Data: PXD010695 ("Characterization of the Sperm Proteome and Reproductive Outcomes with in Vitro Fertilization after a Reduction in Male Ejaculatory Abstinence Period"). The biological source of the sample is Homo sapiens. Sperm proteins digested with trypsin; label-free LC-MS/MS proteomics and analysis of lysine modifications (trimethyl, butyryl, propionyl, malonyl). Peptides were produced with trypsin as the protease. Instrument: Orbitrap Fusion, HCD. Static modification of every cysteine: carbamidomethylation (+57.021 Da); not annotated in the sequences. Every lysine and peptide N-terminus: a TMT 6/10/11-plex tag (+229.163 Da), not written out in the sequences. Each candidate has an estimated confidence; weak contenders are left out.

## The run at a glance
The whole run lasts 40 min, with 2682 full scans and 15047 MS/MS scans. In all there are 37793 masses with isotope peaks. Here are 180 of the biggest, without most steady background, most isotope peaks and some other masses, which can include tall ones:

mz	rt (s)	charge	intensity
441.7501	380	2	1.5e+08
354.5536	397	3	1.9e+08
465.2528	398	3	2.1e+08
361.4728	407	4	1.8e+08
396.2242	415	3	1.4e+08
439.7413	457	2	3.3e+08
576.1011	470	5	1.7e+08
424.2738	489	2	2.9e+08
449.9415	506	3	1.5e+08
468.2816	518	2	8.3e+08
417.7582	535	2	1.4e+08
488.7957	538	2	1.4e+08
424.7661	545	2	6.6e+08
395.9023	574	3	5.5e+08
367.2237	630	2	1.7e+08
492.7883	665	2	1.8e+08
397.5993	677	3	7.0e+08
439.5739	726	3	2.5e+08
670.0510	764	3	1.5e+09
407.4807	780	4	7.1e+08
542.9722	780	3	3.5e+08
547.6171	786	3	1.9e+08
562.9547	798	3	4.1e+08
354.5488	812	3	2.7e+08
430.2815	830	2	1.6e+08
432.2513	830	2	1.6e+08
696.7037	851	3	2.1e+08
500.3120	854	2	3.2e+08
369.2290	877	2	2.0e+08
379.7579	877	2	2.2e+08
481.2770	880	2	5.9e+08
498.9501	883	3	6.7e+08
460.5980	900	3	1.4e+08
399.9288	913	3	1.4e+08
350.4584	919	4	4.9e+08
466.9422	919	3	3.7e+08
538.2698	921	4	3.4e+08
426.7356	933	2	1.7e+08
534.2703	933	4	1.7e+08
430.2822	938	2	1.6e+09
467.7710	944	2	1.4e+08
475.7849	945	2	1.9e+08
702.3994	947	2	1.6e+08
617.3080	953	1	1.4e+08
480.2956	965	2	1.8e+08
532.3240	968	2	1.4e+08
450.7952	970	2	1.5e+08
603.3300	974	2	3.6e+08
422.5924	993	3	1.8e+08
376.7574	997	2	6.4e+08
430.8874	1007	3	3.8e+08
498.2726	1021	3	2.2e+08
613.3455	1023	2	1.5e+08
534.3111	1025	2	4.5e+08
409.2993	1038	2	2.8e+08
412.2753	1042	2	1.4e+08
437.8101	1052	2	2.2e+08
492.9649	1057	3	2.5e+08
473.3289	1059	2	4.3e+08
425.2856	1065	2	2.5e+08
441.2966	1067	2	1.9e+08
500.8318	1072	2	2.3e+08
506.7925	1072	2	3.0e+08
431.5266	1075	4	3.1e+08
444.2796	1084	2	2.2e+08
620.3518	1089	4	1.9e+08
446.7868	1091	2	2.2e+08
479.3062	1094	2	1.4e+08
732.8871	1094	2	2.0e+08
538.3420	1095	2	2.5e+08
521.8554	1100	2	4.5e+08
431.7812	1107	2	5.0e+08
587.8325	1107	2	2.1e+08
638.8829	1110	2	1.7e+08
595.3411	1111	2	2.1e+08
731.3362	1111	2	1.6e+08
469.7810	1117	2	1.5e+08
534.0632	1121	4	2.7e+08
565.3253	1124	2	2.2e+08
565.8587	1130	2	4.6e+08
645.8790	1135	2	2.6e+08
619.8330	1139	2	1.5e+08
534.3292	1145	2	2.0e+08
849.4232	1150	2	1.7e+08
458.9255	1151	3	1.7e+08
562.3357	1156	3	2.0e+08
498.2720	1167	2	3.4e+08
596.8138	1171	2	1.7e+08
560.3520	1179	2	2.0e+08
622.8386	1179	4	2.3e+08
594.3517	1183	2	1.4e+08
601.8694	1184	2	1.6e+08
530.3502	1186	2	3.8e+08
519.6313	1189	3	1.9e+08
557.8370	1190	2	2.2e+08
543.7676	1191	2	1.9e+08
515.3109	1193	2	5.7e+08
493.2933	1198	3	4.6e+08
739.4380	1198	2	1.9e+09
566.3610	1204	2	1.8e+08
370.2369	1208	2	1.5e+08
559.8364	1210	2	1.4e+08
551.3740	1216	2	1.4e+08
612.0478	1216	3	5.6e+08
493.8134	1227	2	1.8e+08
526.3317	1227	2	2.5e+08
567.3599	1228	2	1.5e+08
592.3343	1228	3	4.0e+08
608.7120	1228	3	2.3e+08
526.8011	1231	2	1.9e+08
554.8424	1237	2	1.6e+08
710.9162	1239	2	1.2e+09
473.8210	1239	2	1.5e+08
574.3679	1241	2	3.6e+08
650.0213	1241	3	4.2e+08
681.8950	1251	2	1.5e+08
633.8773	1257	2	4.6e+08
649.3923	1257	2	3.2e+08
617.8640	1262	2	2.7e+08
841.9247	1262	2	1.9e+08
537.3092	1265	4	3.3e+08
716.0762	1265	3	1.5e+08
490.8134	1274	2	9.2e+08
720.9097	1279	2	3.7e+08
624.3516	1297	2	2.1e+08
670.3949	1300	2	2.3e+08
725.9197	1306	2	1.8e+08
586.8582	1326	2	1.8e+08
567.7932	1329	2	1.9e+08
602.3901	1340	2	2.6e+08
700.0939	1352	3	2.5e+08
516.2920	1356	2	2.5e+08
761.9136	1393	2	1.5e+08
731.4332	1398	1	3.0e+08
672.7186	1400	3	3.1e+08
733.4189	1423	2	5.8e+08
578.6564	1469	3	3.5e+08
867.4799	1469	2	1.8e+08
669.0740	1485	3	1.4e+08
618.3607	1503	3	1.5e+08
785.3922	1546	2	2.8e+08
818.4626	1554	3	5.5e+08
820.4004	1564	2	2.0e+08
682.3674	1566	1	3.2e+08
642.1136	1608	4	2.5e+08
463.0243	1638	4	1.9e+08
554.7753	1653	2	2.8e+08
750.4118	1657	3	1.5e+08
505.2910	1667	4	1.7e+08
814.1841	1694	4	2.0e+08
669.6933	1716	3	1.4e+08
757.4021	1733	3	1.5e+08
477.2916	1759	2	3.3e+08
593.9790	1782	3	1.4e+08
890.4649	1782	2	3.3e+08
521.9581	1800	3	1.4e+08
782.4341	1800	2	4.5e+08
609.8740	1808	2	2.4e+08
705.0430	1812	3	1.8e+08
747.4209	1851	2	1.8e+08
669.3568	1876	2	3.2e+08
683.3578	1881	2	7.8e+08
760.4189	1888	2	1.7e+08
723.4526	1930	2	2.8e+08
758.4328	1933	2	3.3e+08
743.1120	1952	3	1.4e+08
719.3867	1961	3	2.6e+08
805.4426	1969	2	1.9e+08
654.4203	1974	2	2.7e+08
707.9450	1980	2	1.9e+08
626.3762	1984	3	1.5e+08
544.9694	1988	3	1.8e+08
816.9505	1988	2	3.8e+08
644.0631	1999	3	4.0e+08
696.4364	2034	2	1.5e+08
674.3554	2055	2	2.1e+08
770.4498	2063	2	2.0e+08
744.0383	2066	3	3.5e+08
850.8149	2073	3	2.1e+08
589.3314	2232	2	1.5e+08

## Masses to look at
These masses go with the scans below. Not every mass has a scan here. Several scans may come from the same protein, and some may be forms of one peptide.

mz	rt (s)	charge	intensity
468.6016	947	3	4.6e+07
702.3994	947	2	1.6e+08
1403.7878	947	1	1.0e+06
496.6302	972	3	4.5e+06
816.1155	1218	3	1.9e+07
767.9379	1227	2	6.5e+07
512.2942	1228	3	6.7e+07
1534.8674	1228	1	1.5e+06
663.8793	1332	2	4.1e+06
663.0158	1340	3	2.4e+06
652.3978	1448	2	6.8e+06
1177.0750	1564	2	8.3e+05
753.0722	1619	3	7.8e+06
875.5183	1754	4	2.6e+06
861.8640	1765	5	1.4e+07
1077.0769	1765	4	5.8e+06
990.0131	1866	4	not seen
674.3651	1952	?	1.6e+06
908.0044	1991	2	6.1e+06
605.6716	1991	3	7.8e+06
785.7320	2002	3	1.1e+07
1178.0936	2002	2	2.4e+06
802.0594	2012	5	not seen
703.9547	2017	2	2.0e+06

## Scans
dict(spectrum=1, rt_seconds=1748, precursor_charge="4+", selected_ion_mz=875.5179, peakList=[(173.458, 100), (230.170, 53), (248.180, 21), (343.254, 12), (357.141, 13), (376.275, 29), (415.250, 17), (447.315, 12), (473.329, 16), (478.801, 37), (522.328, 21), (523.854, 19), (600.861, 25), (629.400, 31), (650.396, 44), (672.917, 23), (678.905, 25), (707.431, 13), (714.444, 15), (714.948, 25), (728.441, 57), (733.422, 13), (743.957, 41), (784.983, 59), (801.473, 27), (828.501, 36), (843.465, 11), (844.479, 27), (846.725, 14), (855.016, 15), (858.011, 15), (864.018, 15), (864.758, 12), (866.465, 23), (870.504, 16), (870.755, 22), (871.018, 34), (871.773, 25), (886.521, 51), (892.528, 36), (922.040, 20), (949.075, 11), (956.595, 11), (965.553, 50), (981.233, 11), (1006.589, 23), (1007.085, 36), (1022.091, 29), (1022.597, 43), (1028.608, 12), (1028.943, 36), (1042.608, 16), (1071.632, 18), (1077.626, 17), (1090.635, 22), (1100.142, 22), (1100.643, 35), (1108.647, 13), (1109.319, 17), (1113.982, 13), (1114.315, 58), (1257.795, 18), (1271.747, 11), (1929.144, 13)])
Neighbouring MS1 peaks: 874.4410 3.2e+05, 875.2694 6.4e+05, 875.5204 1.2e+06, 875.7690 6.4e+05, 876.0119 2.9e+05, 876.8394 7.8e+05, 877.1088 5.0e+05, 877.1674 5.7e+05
Candidate peptides: {"GQPSKPFVGVLSAGIN(deam)AASPNKELAK via the M+1 peak": "90%"}
Peak identities:
y1	376.28
y2	447.32
y5^2	523.85
y7	1257.80
y7^2	629.40
y8^2	672.92
y10^2	743.96
y11^2	801.47
y12^2	858.01
y13^2	886.52
y14^2	922.04
y15^2	965.55
y16^2	1022.09
y17^2	1071.63
y18^2	1100.14
y21^2	1271.75
y24^3	1028.61
b2	415.25
b5	956.60
b5^2	478.80
b7^2	600.86
b8^2	650.40
b9^2	678.91
b10^2	728.44
b11^2	784.98
b12^2	828.50
b13^2	864.02
b14^2	892.53
b15^2	949.08
b16^2	1006.59
b18^2	1077.63
b13-H2O^2	855.02
precursor-NH3^4	871.02
intact tag	230.17
b16^2 13C	1007.09
y16^2 13C	1022.60
y24^3 13C	1028.94
y18^2 13C	1100.64

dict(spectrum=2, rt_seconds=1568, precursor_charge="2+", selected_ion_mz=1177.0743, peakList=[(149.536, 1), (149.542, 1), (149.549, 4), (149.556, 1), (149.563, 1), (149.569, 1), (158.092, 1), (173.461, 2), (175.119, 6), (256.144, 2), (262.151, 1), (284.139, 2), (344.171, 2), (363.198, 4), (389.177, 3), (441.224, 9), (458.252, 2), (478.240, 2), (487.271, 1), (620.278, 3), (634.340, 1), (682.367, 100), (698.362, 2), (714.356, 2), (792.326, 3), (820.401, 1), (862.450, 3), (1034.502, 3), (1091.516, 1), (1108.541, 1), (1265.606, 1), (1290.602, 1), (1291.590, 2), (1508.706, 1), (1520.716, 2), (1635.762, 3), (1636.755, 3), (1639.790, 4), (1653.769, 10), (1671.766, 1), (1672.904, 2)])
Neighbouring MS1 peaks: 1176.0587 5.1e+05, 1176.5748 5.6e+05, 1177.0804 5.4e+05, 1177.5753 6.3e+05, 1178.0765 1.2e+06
Candidate peptides: unassigned

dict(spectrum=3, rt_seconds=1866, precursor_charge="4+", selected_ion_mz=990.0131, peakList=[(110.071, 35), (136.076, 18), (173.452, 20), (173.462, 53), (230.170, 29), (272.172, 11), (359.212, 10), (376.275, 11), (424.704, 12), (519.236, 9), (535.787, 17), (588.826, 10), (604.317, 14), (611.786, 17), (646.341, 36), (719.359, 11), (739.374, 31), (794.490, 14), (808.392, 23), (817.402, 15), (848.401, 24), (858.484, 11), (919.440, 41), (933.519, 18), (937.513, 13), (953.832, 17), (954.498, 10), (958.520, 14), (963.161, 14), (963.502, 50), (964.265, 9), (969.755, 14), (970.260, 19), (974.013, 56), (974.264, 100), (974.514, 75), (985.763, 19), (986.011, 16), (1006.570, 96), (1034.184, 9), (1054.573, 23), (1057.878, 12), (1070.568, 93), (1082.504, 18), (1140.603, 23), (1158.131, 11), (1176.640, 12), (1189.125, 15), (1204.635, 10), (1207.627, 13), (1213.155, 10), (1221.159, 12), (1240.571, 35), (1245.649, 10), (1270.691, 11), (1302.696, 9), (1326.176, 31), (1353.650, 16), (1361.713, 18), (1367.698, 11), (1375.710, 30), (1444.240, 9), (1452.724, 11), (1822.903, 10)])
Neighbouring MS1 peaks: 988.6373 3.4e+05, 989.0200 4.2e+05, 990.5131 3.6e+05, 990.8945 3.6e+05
Candidate peptides: {"ESCLEAYTGIVQGLKGDQENVHPDVM(ox)LVQPR": "99%"}
Peak identities:
y2	272.17
y7	858.48
y9	1070.57
y9^2	535.79
y10	1207.63
y10^2	604.32
y19^2	1189.13
y21^2	1302.70
b1	359.21
b4	719.36
b5	848.40
b6	919.44
b7	1082.50
b9	1240.57
b10	1353.65
b11	1452.72
b15^2	1054.57
b17^2	1140.60
b18^2	1204.64
b20^2	1326.18
b21^2	1375.71
b22^2	1444.24
b22^3	963.16
y7-CH4SO	794.49
y9-CH4SO	1006.57
y21-CH4SO^2	1270.69
precursor-CH4SO^4	974.01
precursor-NH3^4	985.76
imm. H	110.07
imm. Y	136.08
intact tag	230.17
precursor-CH4SO^4 13C	974.26
precursor-CH4SO^4 13C2	974.51
precursor-NH3^4 13C	986.01

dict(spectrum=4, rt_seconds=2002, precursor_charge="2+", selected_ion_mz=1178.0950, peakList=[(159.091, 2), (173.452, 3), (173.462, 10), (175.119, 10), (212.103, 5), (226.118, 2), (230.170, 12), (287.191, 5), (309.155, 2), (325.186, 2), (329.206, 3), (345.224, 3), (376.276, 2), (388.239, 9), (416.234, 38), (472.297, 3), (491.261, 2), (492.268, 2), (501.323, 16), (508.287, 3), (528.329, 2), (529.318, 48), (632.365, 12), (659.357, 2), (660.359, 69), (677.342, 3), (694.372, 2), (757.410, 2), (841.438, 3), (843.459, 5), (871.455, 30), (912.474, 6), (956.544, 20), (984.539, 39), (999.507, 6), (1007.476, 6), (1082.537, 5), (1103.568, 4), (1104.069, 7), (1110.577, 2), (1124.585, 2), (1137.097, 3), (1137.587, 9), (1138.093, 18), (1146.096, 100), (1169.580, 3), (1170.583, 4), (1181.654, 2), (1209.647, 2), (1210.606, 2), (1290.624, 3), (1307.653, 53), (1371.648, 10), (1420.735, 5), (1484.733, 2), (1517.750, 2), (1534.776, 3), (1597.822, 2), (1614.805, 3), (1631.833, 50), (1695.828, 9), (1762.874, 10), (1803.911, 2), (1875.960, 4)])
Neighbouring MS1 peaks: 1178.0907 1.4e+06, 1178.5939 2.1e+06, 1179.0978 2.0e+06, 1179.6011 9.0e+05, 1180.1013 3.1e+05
Candidate peptides: {"GEIMPNIPQM(ox)SAFWYAVR": "99%"}
Peak identities:
y1	175.12
y3	345.22
y4	508.29
y5	694.37
y6	841.44
y7	912.47
y8	999.51
y11	1371.65
y12	1484.73
y14	1695.83
b1	287.19
b2	416.23
b3	529.32
b4	660.36
b5	757.41
b6	871.46
b7	984.54
b9	1209.65
y4-NH3	491.26
y5-NH3	677.34
y9-CH4SO	1082.54
y10-CH4SO	1210.61
y11-CH4SO	1307.65
y12-CH4SO	1420.74
y13-CH4SO	1534.78
y14-CH4SO	1631.83
y15-CH4SO	1762.87
y16-CH4SO	1875.96
b13-CH4SO	1597.82
a2	388.24
a3	501.32
a4	632.37
a6	843.46
a7	956.54
a9	1181.65
precursor-CH4SO^2	1146.10
precursor-NH3^2	1169.58
internal-PN	212.10
internal-PQ	226.12
internal-PNI	325.19
imm. W	159.09
intact tag	230.17

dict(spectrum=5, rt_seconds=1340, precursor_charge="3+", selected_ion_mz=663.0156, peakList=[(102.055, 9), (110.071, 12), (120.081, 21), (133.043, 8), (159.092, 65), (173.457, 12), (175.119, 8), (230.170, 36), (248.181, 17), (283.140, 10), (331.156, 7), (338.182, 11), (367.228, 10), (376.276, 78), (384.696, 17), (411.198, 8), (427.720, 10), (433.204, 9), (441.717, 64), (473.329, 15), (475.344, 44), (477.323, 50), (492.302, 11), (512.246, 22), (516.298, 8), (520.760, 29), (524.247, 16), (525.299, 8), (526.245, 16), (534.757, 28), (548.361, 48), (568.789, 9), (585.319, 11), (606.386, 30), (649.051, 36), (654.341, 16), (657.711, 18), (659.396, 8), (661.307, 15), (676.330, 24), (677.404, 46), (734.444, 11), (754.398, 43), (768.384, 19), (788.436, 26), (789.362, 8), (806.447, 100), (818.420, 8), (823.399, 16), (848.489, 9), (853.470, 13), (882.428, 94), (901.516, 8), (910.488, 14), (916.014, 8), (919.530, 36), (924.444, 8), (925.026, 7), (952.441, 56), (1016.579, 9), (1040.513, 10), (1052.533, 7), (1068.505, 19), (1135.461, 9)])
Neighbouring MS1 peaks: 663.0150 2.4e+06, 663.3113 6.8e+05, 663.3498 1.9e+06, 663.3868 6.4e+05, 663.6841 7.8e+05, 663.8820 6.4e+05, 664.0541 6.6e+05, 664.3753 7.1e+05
Candidate peptides: {"HSAENNWIEEATK": "99%"}
Peak identities:
y1	376.28
y2	477.32
y3	548.36
y4	677.40
y5	806.45
y6	919.53
b1	367.23
b3	525.30
b4	654.34
b5	768.38
b5^2	384.70
b6	882.43
b6^2	441.72
b7	1068.51
b7^2	534.76
y4-H2O	659.40
y5-H2O	788.44
y6-H2O	901.52
b6-NH3^2	433.20
b7-NH3^2	526.25
a7	1040.51
imm. E	102.06
imm. H	110.07
imm. W	159.09
intact tag	230.17

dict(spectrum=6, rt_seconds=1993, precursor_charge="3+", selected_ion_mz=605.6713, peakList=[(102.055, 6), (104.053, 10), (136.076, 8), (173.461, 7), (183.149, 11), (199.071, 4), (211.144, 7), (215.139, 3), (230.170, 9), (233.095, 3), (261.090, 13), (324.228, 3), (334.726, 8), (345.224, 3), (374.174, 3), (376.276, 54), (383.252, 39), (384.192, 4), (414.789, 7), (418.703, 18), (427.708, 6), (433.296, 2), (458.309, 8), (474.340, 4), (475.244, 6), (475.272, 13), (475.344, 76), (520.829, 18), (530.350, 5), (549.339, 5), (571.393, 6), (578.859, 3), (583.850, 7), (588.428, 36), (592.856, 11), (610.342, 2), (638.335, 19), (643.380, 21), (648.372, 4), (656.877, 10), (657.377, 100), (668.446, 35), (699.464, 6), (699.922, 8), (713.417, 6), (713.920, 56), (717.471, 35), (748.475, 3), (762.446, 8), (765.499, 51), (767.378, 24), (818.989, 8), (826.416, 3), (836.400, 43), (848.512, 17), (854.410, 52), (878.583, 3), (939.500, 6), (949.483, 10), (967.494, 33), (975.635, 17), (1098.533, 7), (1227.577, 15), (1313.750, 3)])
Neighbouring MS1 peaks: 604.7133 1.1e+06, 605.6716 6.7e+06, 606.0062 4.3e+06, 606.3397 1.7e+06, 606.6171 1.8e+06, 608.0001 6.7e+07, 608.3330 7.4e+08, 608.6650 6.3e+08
Candidate peptides: {"SSAYESLMEIVK": "99%"}
Peak identities:
y1	376.28
y2	475.34
y3	588.43
y4	717.47
y5	848.51
b3	475.27
b4	638.34
b5	767.38
b6	854.41
b7	967.49
b8	1098.53
b9	1227.58
y4-H2O	699.46
b6-H2O	836.40
b7-H2O	949.48
a4	610.34
a6	826.42
a7	939.50
internal-ME-CO	233.10
internal-ME	261.09
internal-LME	374.17
imm. E	102.06
imm. M	104.05
imm. Y	136.08
intact tag	230.17

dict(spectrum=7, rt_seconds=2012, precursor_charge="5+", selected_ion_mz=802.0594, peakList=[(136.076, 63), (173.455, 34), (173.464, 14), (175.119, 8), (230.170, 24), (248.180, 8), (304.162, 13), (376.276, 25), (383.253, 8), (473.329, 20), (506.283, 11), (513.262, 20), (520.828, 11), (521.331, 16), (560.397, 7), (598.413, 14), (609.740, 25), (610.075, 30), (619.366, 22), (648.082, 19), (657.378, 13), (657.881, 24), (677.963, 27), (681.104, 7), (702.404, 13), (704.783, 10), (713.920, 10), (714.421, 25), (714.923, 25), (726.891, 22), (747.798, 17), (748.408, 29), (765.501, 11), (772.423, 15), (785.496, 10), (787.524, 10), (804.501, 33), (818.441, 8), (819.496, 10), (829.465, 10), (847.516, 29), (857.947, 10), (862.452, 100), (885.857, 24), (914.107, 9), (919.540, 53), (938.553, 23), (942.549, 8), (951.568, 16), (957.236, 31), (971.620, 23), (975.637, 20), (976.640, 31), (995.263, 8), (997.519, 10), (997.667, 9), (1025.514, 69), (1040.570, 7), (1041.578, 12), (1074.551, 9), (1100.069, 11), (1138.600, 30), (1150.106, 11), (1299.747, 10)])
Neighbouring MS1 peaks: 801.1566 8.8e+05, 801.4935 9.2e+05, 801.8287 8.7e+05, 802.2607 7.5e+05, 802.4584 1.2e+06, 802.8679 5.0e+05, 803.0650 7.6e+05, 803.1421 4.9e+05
Candidate peptides: {"EFLENYLLTDEGLEAVNKDKPLGAVALK": "90%"}
Peak identities:
y1	376.28
y3	560.40
y6	787.52
y8	997.67
y9^2	677.96
y11^2	914.11
y11^3	609.74
b2	506.28
b3	619.37
b4	748.41
b5	862.45
b6	1025.51
b7	1138.60
a6	997.52
imm. Y	136.08
intact tag	230.17
y11^3 13C	610.08

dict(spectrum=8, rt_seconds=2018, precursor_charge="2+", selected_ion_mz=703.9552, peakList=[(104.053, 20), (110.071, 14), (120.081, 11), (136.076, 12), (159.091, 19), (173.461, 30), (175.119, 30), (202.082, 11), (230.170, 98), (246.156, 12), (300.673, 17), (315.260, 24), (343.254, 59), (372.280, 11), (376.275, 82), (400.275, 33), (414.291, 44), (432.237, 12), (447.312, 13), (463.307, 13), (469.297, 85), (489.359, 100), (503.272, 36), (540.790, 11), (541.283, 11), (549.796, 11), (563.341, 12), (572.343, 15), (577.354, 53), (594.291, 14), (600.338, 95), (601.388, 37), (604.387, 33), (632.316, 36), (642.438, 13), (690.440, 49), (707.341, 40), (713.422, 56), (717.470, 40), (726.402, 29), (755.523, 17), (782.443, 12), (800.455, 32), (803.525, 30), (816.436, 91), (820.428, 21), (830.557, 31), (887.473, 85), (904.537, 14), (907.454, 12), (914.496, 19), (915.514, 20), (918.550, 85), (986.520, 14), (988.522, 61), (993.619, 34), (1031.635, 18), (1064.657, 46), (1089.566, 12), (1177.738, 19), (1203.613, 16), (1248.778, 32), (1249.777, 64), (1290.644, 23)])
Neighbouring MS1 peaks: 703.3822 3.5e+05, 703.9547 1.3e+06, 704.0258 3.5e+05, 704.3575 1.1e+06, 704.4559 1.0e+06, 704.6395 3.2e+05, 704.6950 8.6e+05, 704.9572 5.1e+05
Candidate peptides: {"LAYLIDIK": "99%"}
Peak identities:
y1	376.28
y2	489.36
y3	604.39
y4	717.47
y5	830.56
y6	993.62
y7	1064.66
b1	343.25
b2	414.29
b3	577.35
b4	690.44
b5	803.53
b6	918.55
b7	1031.64
a1	315.26
imm. Y	136.08
intact tag	230.17
Likely also present: AVCM(ox)LSNTTAIAEAWAR/3 at m/z 704.03, with y1 175.12, y2 246.16, b2 400.28, y3 432.24, y4 503.27, y5 632.32, b4 707.34, y7 816.44, b5 820.43, y8 887.47, b6 907.45, y9 988.52, y10 1089.57, y11 1203.61, y12 1290.64

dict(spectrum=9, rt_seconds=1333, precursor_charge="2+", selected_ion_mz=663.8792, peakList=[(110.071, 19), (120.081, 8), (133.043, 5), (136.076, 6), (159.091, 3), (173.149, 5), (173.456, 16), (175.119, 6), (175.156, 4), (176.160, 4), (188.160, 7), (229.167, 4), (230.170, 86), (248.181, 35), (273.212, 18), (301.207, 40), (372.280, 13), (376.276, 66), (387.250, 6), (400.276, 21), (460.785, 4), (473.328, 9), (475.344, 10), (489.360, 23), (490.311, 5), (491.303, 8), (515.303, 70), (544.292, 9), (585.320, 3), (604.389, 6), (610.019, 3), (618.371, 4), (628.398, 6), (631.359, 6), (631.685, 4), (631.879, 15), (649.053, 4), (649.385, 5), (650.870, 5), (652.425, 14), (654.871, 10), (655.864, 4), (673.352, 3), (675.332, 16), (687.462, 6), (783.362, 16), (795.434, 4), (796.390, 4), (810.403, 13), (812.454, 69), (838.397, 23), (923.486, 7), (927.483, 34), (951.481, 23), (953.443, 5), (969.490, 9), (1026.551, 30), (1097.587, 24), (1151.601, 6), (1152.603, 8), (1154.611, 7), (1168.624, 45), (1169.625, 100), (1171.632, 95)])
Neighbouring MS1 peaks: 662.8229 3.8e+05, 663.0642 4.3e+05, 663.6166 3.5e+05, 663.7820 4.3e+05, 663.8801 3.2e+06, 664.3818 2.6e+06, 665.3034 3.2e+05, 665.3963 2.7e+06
Candidate peptides: {"AVDCYLK": "99%"}
Peak identities:
y1	376.28
y2	489.36
y3	652.43
y4	812.45
y5	927.48
y6	1026.55
b1	301.21
b2	400.28
b3	515.30
b4	675.33
b5	838.40
b6	951.48
y4-NH3	795.43
a1	273.21
a2	372.28
a5	810.40
a6	923.49
precursor-H2O^2	654.87
imm. C(cam)	133.04
imm. Y	136.08
intact tag	230.17

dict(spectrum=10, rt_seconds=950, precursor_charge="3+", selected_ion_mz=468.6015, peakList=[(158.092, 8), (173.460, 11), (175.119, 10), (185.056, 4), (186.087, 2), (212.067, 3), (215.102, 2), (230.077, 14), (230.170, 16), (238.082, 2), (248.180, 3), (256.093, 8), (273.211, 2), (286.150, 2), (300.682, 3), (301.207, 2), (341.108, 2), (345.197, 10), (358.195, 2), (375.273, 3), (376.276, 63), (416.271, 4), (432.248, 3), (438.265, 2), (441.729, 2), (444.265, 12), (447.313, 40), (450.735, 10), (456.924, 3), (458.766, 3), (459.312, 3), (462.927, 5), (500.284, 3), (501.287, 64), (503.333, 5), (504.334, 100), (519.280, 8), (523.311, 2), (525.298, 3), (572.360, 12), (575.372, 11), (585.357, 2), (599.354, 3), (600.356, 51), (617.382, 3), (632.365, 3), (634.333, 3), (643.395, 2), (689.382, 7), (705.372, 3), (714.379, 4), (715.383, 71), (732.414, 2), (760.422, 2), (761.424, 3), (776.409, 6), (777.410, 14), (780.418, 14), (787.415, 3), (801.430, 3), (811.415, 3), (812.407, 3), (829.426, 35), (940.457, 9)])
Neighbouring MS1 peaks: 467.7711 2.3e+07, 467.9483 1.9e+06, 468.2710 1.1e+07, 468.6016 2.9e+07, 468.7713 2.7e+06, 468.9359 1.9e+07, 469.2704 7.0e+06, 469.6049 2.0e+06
Candidate peptides: {"DVGVDNAGAK": "99%"}
Peak identities:
y1	376.28
y2	447.31
y3	504.33
y4	575.37
b1	345.20
b2	444.27
b3	501.29
b4	600.36
b5	715.38
b6	829.43
y6-NH3	787.42
b6-H2O	811.42
b6-NH3	812.41
b8-NH3	940.46
a2	416.27
a4	572.36
a6	801.43
precursor-NH3^3	462.93
internal-NA-CO	158.09
internal-NA	186.09
internal-VD	215.10
internal-DN	230.08
intact tag	230.17

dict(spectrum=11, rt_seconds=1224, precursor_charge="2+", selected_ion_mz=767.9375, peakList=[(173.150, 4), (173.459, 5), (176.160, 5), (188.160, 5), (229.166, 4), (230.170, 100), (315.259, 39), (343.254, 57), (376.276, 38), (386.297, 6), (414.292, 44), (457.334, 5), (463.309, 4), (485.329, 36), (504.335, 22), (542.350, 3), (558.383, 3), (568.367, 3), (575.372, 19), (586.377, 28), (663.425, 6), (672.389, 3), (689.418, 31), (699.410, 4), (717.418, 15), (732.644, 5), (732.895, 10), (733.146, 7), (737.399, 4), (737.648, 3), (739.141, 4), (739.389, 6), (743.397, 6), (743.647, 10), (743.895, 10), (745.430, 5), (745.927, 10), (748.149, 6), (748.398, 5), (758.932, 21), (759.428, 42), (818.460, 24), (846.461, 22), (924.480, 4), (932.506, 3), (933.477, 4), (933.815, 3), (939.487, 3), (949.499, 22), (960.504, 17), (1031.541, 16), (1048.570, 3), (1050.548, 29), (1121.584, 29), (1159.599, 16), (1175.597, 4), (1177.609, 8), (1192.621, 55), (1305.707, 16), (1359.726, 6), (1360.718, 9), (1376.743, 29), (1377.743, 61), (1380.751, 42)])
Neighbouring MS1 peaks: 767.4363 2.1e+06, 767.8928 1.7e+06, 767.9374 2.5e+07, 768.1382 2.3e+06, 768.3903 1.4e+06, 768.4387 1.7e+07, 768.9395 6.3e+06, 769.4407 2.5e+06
Candidate peptides: {"IAATMENAQK": "99%"}
Peak identities:
y1	376.28
y2	504.34
y3	575.37
y4	689.42
y5	818.46
y6	949.50
y7	1050.55
y8	1121.58
y9	1192.62
b1	343.25
b2	414.29
b3	485.33
b4	586.38
b5	717.42
b6	846.46
b7	960.50
b8	1031.54
b9	1159.60
y4-NH3	672.39
y9-NH3	1175.60
b4-H2O	568.37
b5-H2O	699.41
a1	315.26
a2	386.30
a3	457.33
a4	558.38
a7	932.51
precursor-H2O^2	758.93
precursor-NH3^2	759.43
intact tag	230.17

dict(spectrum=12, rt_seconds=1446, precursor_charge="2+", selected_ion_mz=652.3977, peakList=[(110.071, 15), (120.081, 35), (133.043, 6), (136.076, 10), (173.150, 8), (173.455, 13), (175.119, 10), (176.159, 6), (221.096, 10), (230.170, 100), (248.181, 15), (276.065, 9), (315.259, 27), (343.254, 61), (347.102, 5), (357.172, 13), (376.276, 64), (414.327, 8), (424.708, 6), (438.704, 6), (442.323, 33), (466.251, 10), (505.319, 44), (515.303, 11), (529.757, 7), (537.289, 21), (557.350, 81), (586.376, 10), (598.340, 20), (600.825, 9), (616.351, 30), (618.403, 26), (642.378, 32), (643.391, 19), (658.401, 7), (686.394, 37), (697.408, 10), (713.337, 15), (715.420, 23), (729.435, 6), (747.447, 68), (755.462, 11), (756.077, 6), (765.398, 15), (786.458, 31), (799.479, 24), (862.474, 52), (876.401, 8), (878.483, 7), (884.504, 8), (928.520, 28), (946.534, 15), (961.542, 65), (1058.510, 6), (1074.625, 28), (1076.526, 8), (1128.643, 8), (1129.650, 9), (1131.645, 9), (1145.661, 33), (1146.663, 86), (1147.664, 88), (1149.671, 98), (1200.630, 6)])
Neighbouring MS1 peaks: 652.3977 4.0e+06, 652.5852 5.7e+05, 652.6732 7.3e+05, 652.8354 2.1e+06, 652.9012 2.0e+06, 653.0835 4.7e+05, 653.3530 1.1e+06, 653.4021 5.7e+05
Candidate peptides: {"LVDEIEK": "99%"}
Peak identities:
y1	376.28
y2	505.32
y3	618.40
y4	747.45
y5	862.47
y6	961.54
b1	343.25
b2	442.32
b3	557.35
b4	686.39
b5	799.48
b6	928.52
y4-H2O	729.44
a1	315.26
a2	414.33
a4	658.40
precursor-H2O^2	643.39
intact tag	230.17

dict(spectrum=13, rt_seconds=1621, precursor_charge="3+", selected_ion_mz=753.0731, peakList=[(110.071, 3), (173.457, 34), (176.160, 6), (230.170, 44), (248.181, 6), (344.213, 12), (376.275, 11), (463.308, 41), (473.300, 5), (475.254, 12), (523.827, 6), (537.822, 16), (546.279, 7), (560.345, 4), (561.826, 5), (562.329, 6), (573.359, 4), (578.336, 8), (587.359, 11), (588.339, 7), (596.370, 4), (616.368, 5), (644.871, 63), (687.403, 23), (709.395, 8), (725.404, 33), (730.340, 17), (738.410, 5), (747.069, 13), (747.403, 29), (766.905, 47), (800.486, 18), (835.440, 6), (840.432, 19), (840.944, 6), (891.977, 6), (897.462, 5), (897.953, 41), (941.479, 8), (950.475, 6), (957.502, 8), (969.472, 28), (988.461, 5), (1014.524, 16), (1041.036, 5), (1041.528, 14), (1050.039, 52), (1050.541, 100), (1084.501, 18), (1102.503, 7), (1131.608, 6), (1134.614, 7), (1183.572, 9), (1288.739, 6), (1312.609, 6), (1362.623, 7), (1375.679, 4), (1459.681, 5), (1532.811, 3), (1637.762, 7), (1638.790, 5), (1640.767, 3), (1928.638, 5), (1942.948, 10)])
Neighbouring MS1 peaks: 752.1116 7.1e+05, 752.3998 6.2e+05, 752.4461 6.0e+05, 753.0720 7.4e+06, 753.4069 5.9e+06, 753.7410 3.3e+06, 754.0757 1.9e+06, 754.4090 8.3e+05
Candidate peptides: {"NMIKEVDEDFDSK": "99%"}
Peak identities:
y1	376.28
y2	463.31
y3	578.34
y4	725.40
y5	840.43
y6	969.47
y7	1084.50
y8	1183.57
y9	1312.61
y10^2	835.44
y11^2	891.98
y12^2	957.50
b1	344.21
b2	475.25
b3	588.34
b4^2	473.30
b5^2	537.82
b6^2	587.36
b7	1288.74
b7^2	644.87
b8^2	709.40
b9	1532.81
b9^2	766.91
b11^2	897.95
b12^2	941.48
a3	560.35
precursor-H2O^3	747.07
precursor-NH3^3	747.40
intact tag	230.17

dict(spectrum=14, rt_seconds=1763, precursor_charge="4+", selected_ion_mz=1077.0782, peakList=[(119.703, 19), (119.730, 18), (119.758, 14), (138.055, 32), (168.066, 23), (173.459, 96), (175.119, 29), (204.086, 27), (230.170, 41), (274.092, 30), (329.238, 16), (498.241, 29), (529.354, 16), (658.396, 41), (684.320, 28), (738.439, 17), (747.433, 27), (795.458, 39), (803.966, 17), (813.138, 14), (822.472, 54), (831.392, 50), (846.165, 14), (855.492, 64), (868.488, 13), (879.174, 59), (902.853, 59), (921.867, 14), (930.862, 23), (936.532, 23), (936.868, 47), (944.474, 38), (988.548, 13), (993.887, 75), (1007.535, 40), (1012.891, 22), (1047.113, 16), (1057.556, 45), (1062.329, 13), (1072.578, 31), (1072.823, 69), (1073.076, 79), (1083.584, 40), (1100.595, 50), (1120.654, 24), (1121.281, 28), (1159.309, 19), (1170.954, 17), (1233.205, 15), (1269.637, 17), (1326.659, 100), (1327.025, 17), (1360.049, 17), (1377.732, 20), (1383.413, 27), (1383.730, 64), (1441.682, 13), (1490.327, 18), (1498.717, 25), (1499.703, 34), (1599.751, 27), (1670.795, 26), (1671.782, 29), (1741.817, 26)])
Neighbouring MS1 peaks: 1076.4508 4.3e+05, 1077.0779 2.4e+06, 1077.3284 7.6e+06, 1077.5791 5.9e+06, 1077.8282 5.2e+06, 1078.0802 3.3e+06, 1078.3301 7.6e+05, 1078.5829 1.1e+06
Candidate peptides: {"VTVEHPDKLEEKFPQVAATGDGPDIIFWAHDR": "99%"}
Peak identities:
y1	175.12
y4	498.24
y5	684.32
y6	831.39
y7	944.47
y8	1057.56
y10	1269.64
y11	1326.66
y12	1441.68
y13	1498.72
y14	1599.75
y15	1670.80
y16	1741.82
y27^3	1170.95
b1	329.24
b3	529.35
b4	658.40
b5	795.46
b7	1007.54
b10^2	803.97
b11^2	868.49
b12^2	1047.11
b13^2	1120.65
b13^3	747.43
b15^2	1233.21
b15^3	822.47
b16^3	855.49
b17^3	879.17
b18^3	902.85
b19^3	936.53
b21^2	1490.33
b21^3	993.89
b22^3	1012.89
b24^3	1083.58
b25^3	1121.28
b31^3	1377.73
precursor-H2O^4	1072.58
precursor-NH3^4	1072.82
intact tag	230.17
b19^3 13C	936.87
precursor-NH3^4 13C	1073.08

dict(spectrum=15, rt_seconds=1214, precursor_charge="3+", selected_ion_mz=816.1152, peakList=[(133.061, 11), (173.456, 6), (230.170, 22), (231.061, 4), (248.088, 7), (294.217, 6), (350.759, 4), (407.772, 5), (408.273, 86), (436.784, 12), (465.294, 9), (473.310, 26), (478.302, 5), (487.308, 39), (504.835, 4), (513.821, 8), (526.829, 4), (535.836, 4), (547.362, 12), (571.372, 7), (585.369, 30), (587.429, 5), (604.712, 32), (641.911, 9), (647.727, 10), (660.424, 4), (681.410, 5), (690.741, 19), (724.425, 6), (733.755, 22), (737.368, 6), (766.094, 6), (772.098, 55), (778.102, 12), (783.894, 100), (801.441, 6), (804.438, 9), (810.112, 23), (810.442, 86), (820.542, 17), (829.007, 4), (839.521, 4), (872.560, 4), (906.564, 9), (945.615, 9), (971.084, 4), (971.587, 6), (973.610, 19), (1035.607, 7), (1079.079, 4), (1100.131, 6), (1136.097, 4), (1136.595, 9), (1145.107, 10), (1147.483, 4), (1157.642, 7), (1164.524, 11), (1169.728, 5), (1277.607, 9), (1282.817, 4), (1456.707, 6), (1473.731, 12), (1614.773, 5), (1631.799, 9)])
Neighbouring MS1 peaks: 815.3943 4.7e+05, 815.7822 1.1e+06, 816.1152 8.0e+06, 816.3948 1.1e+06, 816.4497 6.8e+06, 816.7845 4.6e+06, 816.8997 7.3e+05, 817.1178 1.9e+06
Candidate peptides: {"KLDGTPVIKGDEEEDN": "99%"}
Peak identities:
y1	133.06
y2	248.09
y8	1164.52
y9	1277.61
y11	1473.73
y11^2	737.37
y13	1631.80
b1	587.43
b1^2	294.22
b2^2	350.76
b3^2	408.27
b4	872.56
b4^2	436.78
b5	973.61
b5^2	487.31
b6^2	535.84
b7	1169.73
b7^2	585.37
b8	1282.82
b8^2	641.91
b9^2	820.54
b11^2	906.56
b12^2	971.08
b13^2	1035.61
b14^2	1100.13
b15^2	1157.64
y2-NH3	231.06
y11-NH3	1456.71
y13-NH3	1614.77
b5-H2O^2	478.30
b6-H2O^2	526.83
a5	945.62
precursor-H2O^3	810.11
precursor-NH3^3	810.44
internal-PVIKGD	839.52
intact tag	230.17
b12^2 13C	971.59

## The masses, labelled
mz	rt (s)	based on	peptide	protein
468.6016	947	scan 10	DVGVDNAGAK	malE
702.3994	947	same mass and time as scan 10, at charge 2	DVGVDNAGAK	malE
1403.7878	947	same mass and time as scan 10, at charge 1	DVGVDNAGAK	malE
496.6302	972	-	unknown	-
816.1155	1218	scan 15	KLDGTPVIKGDEEEDN	DNAL1
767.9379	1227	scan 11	IAATMENAQK	malE
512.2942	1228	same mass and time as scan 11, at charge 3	IAATMENAQK	malE
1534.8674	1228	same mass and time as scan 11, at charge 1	IAATMENAQK	malE
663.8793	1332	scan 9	AVDCYLK	IFT172
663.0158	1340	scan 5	HSAENNWIEEATK	DNAL1
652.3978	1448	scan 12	LVDEIEK	TEKT1 (or a close relative)
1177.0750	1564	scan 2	unknown	-
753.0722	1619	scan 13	NMIKEVDEDFDSK	EFHD2
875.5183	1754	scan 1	GQPSKPFVGVLSAGIN(deam)AASPNKELAK via the M+1 peak	malE
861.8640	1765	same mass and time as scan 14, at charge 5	VTVEHPDKLEEKFPQVAATGDGPDIIFWAHDR	malE
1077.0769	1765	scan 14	VTVEHPDKLEEKFPQVAATGDGPDIIFWAHDR	malE
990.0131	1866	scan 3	ESCLEAYTGIVQGLKGDQENVHPDVM(ox)LVQPR	KPNB1
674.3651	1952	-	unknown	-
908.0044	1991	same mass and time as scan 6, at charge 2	SSAYESLMEIVK	KPNB1
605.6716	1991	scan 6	SSAYESLMEIVK	KPNB1
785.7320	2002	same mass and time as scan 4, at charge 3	GEIMPNIPQM(ox)SAFWYAVR	malE
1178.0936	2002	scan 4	GEIMPNIPQM(ox)SAFWYAVR	malE
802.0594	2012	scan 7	EFLENYLLTDEGLEAVNKDKPLGAVALK	malE
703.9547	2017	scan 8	LAYLIDIK	IFT172

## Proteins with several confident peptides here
- Scans 1, 4, 7, 10, 11 and 14: 6 peptides of Maltose/maltodextrin-binding periplasmic protein (malE, P0AEX9, Escherichia coli). These scans cover residues 61-92, 206-215, 278-331 and 343-370 of its 396 residues.
- Scans 3 and 6: 2 peptides of Importin subunit beta-1 (KPNB1, Q14974). These scans cover residues 526-537 and 763-793 of its 876 residues.
- Scans 5 and 15: 2 peptides of Dynein axonemal light chain 1 (DNAL1, Q4LDG9). These scans cover residues 156-168 and 175-190 of its 190 residues.
- Scans 8 and 9: 2 peptides of Intraflagellar transport protein 172 homolog (IFT172, Q9UG01). These scans cover residues 459-466 and 1295-1301 of its 1749 residues.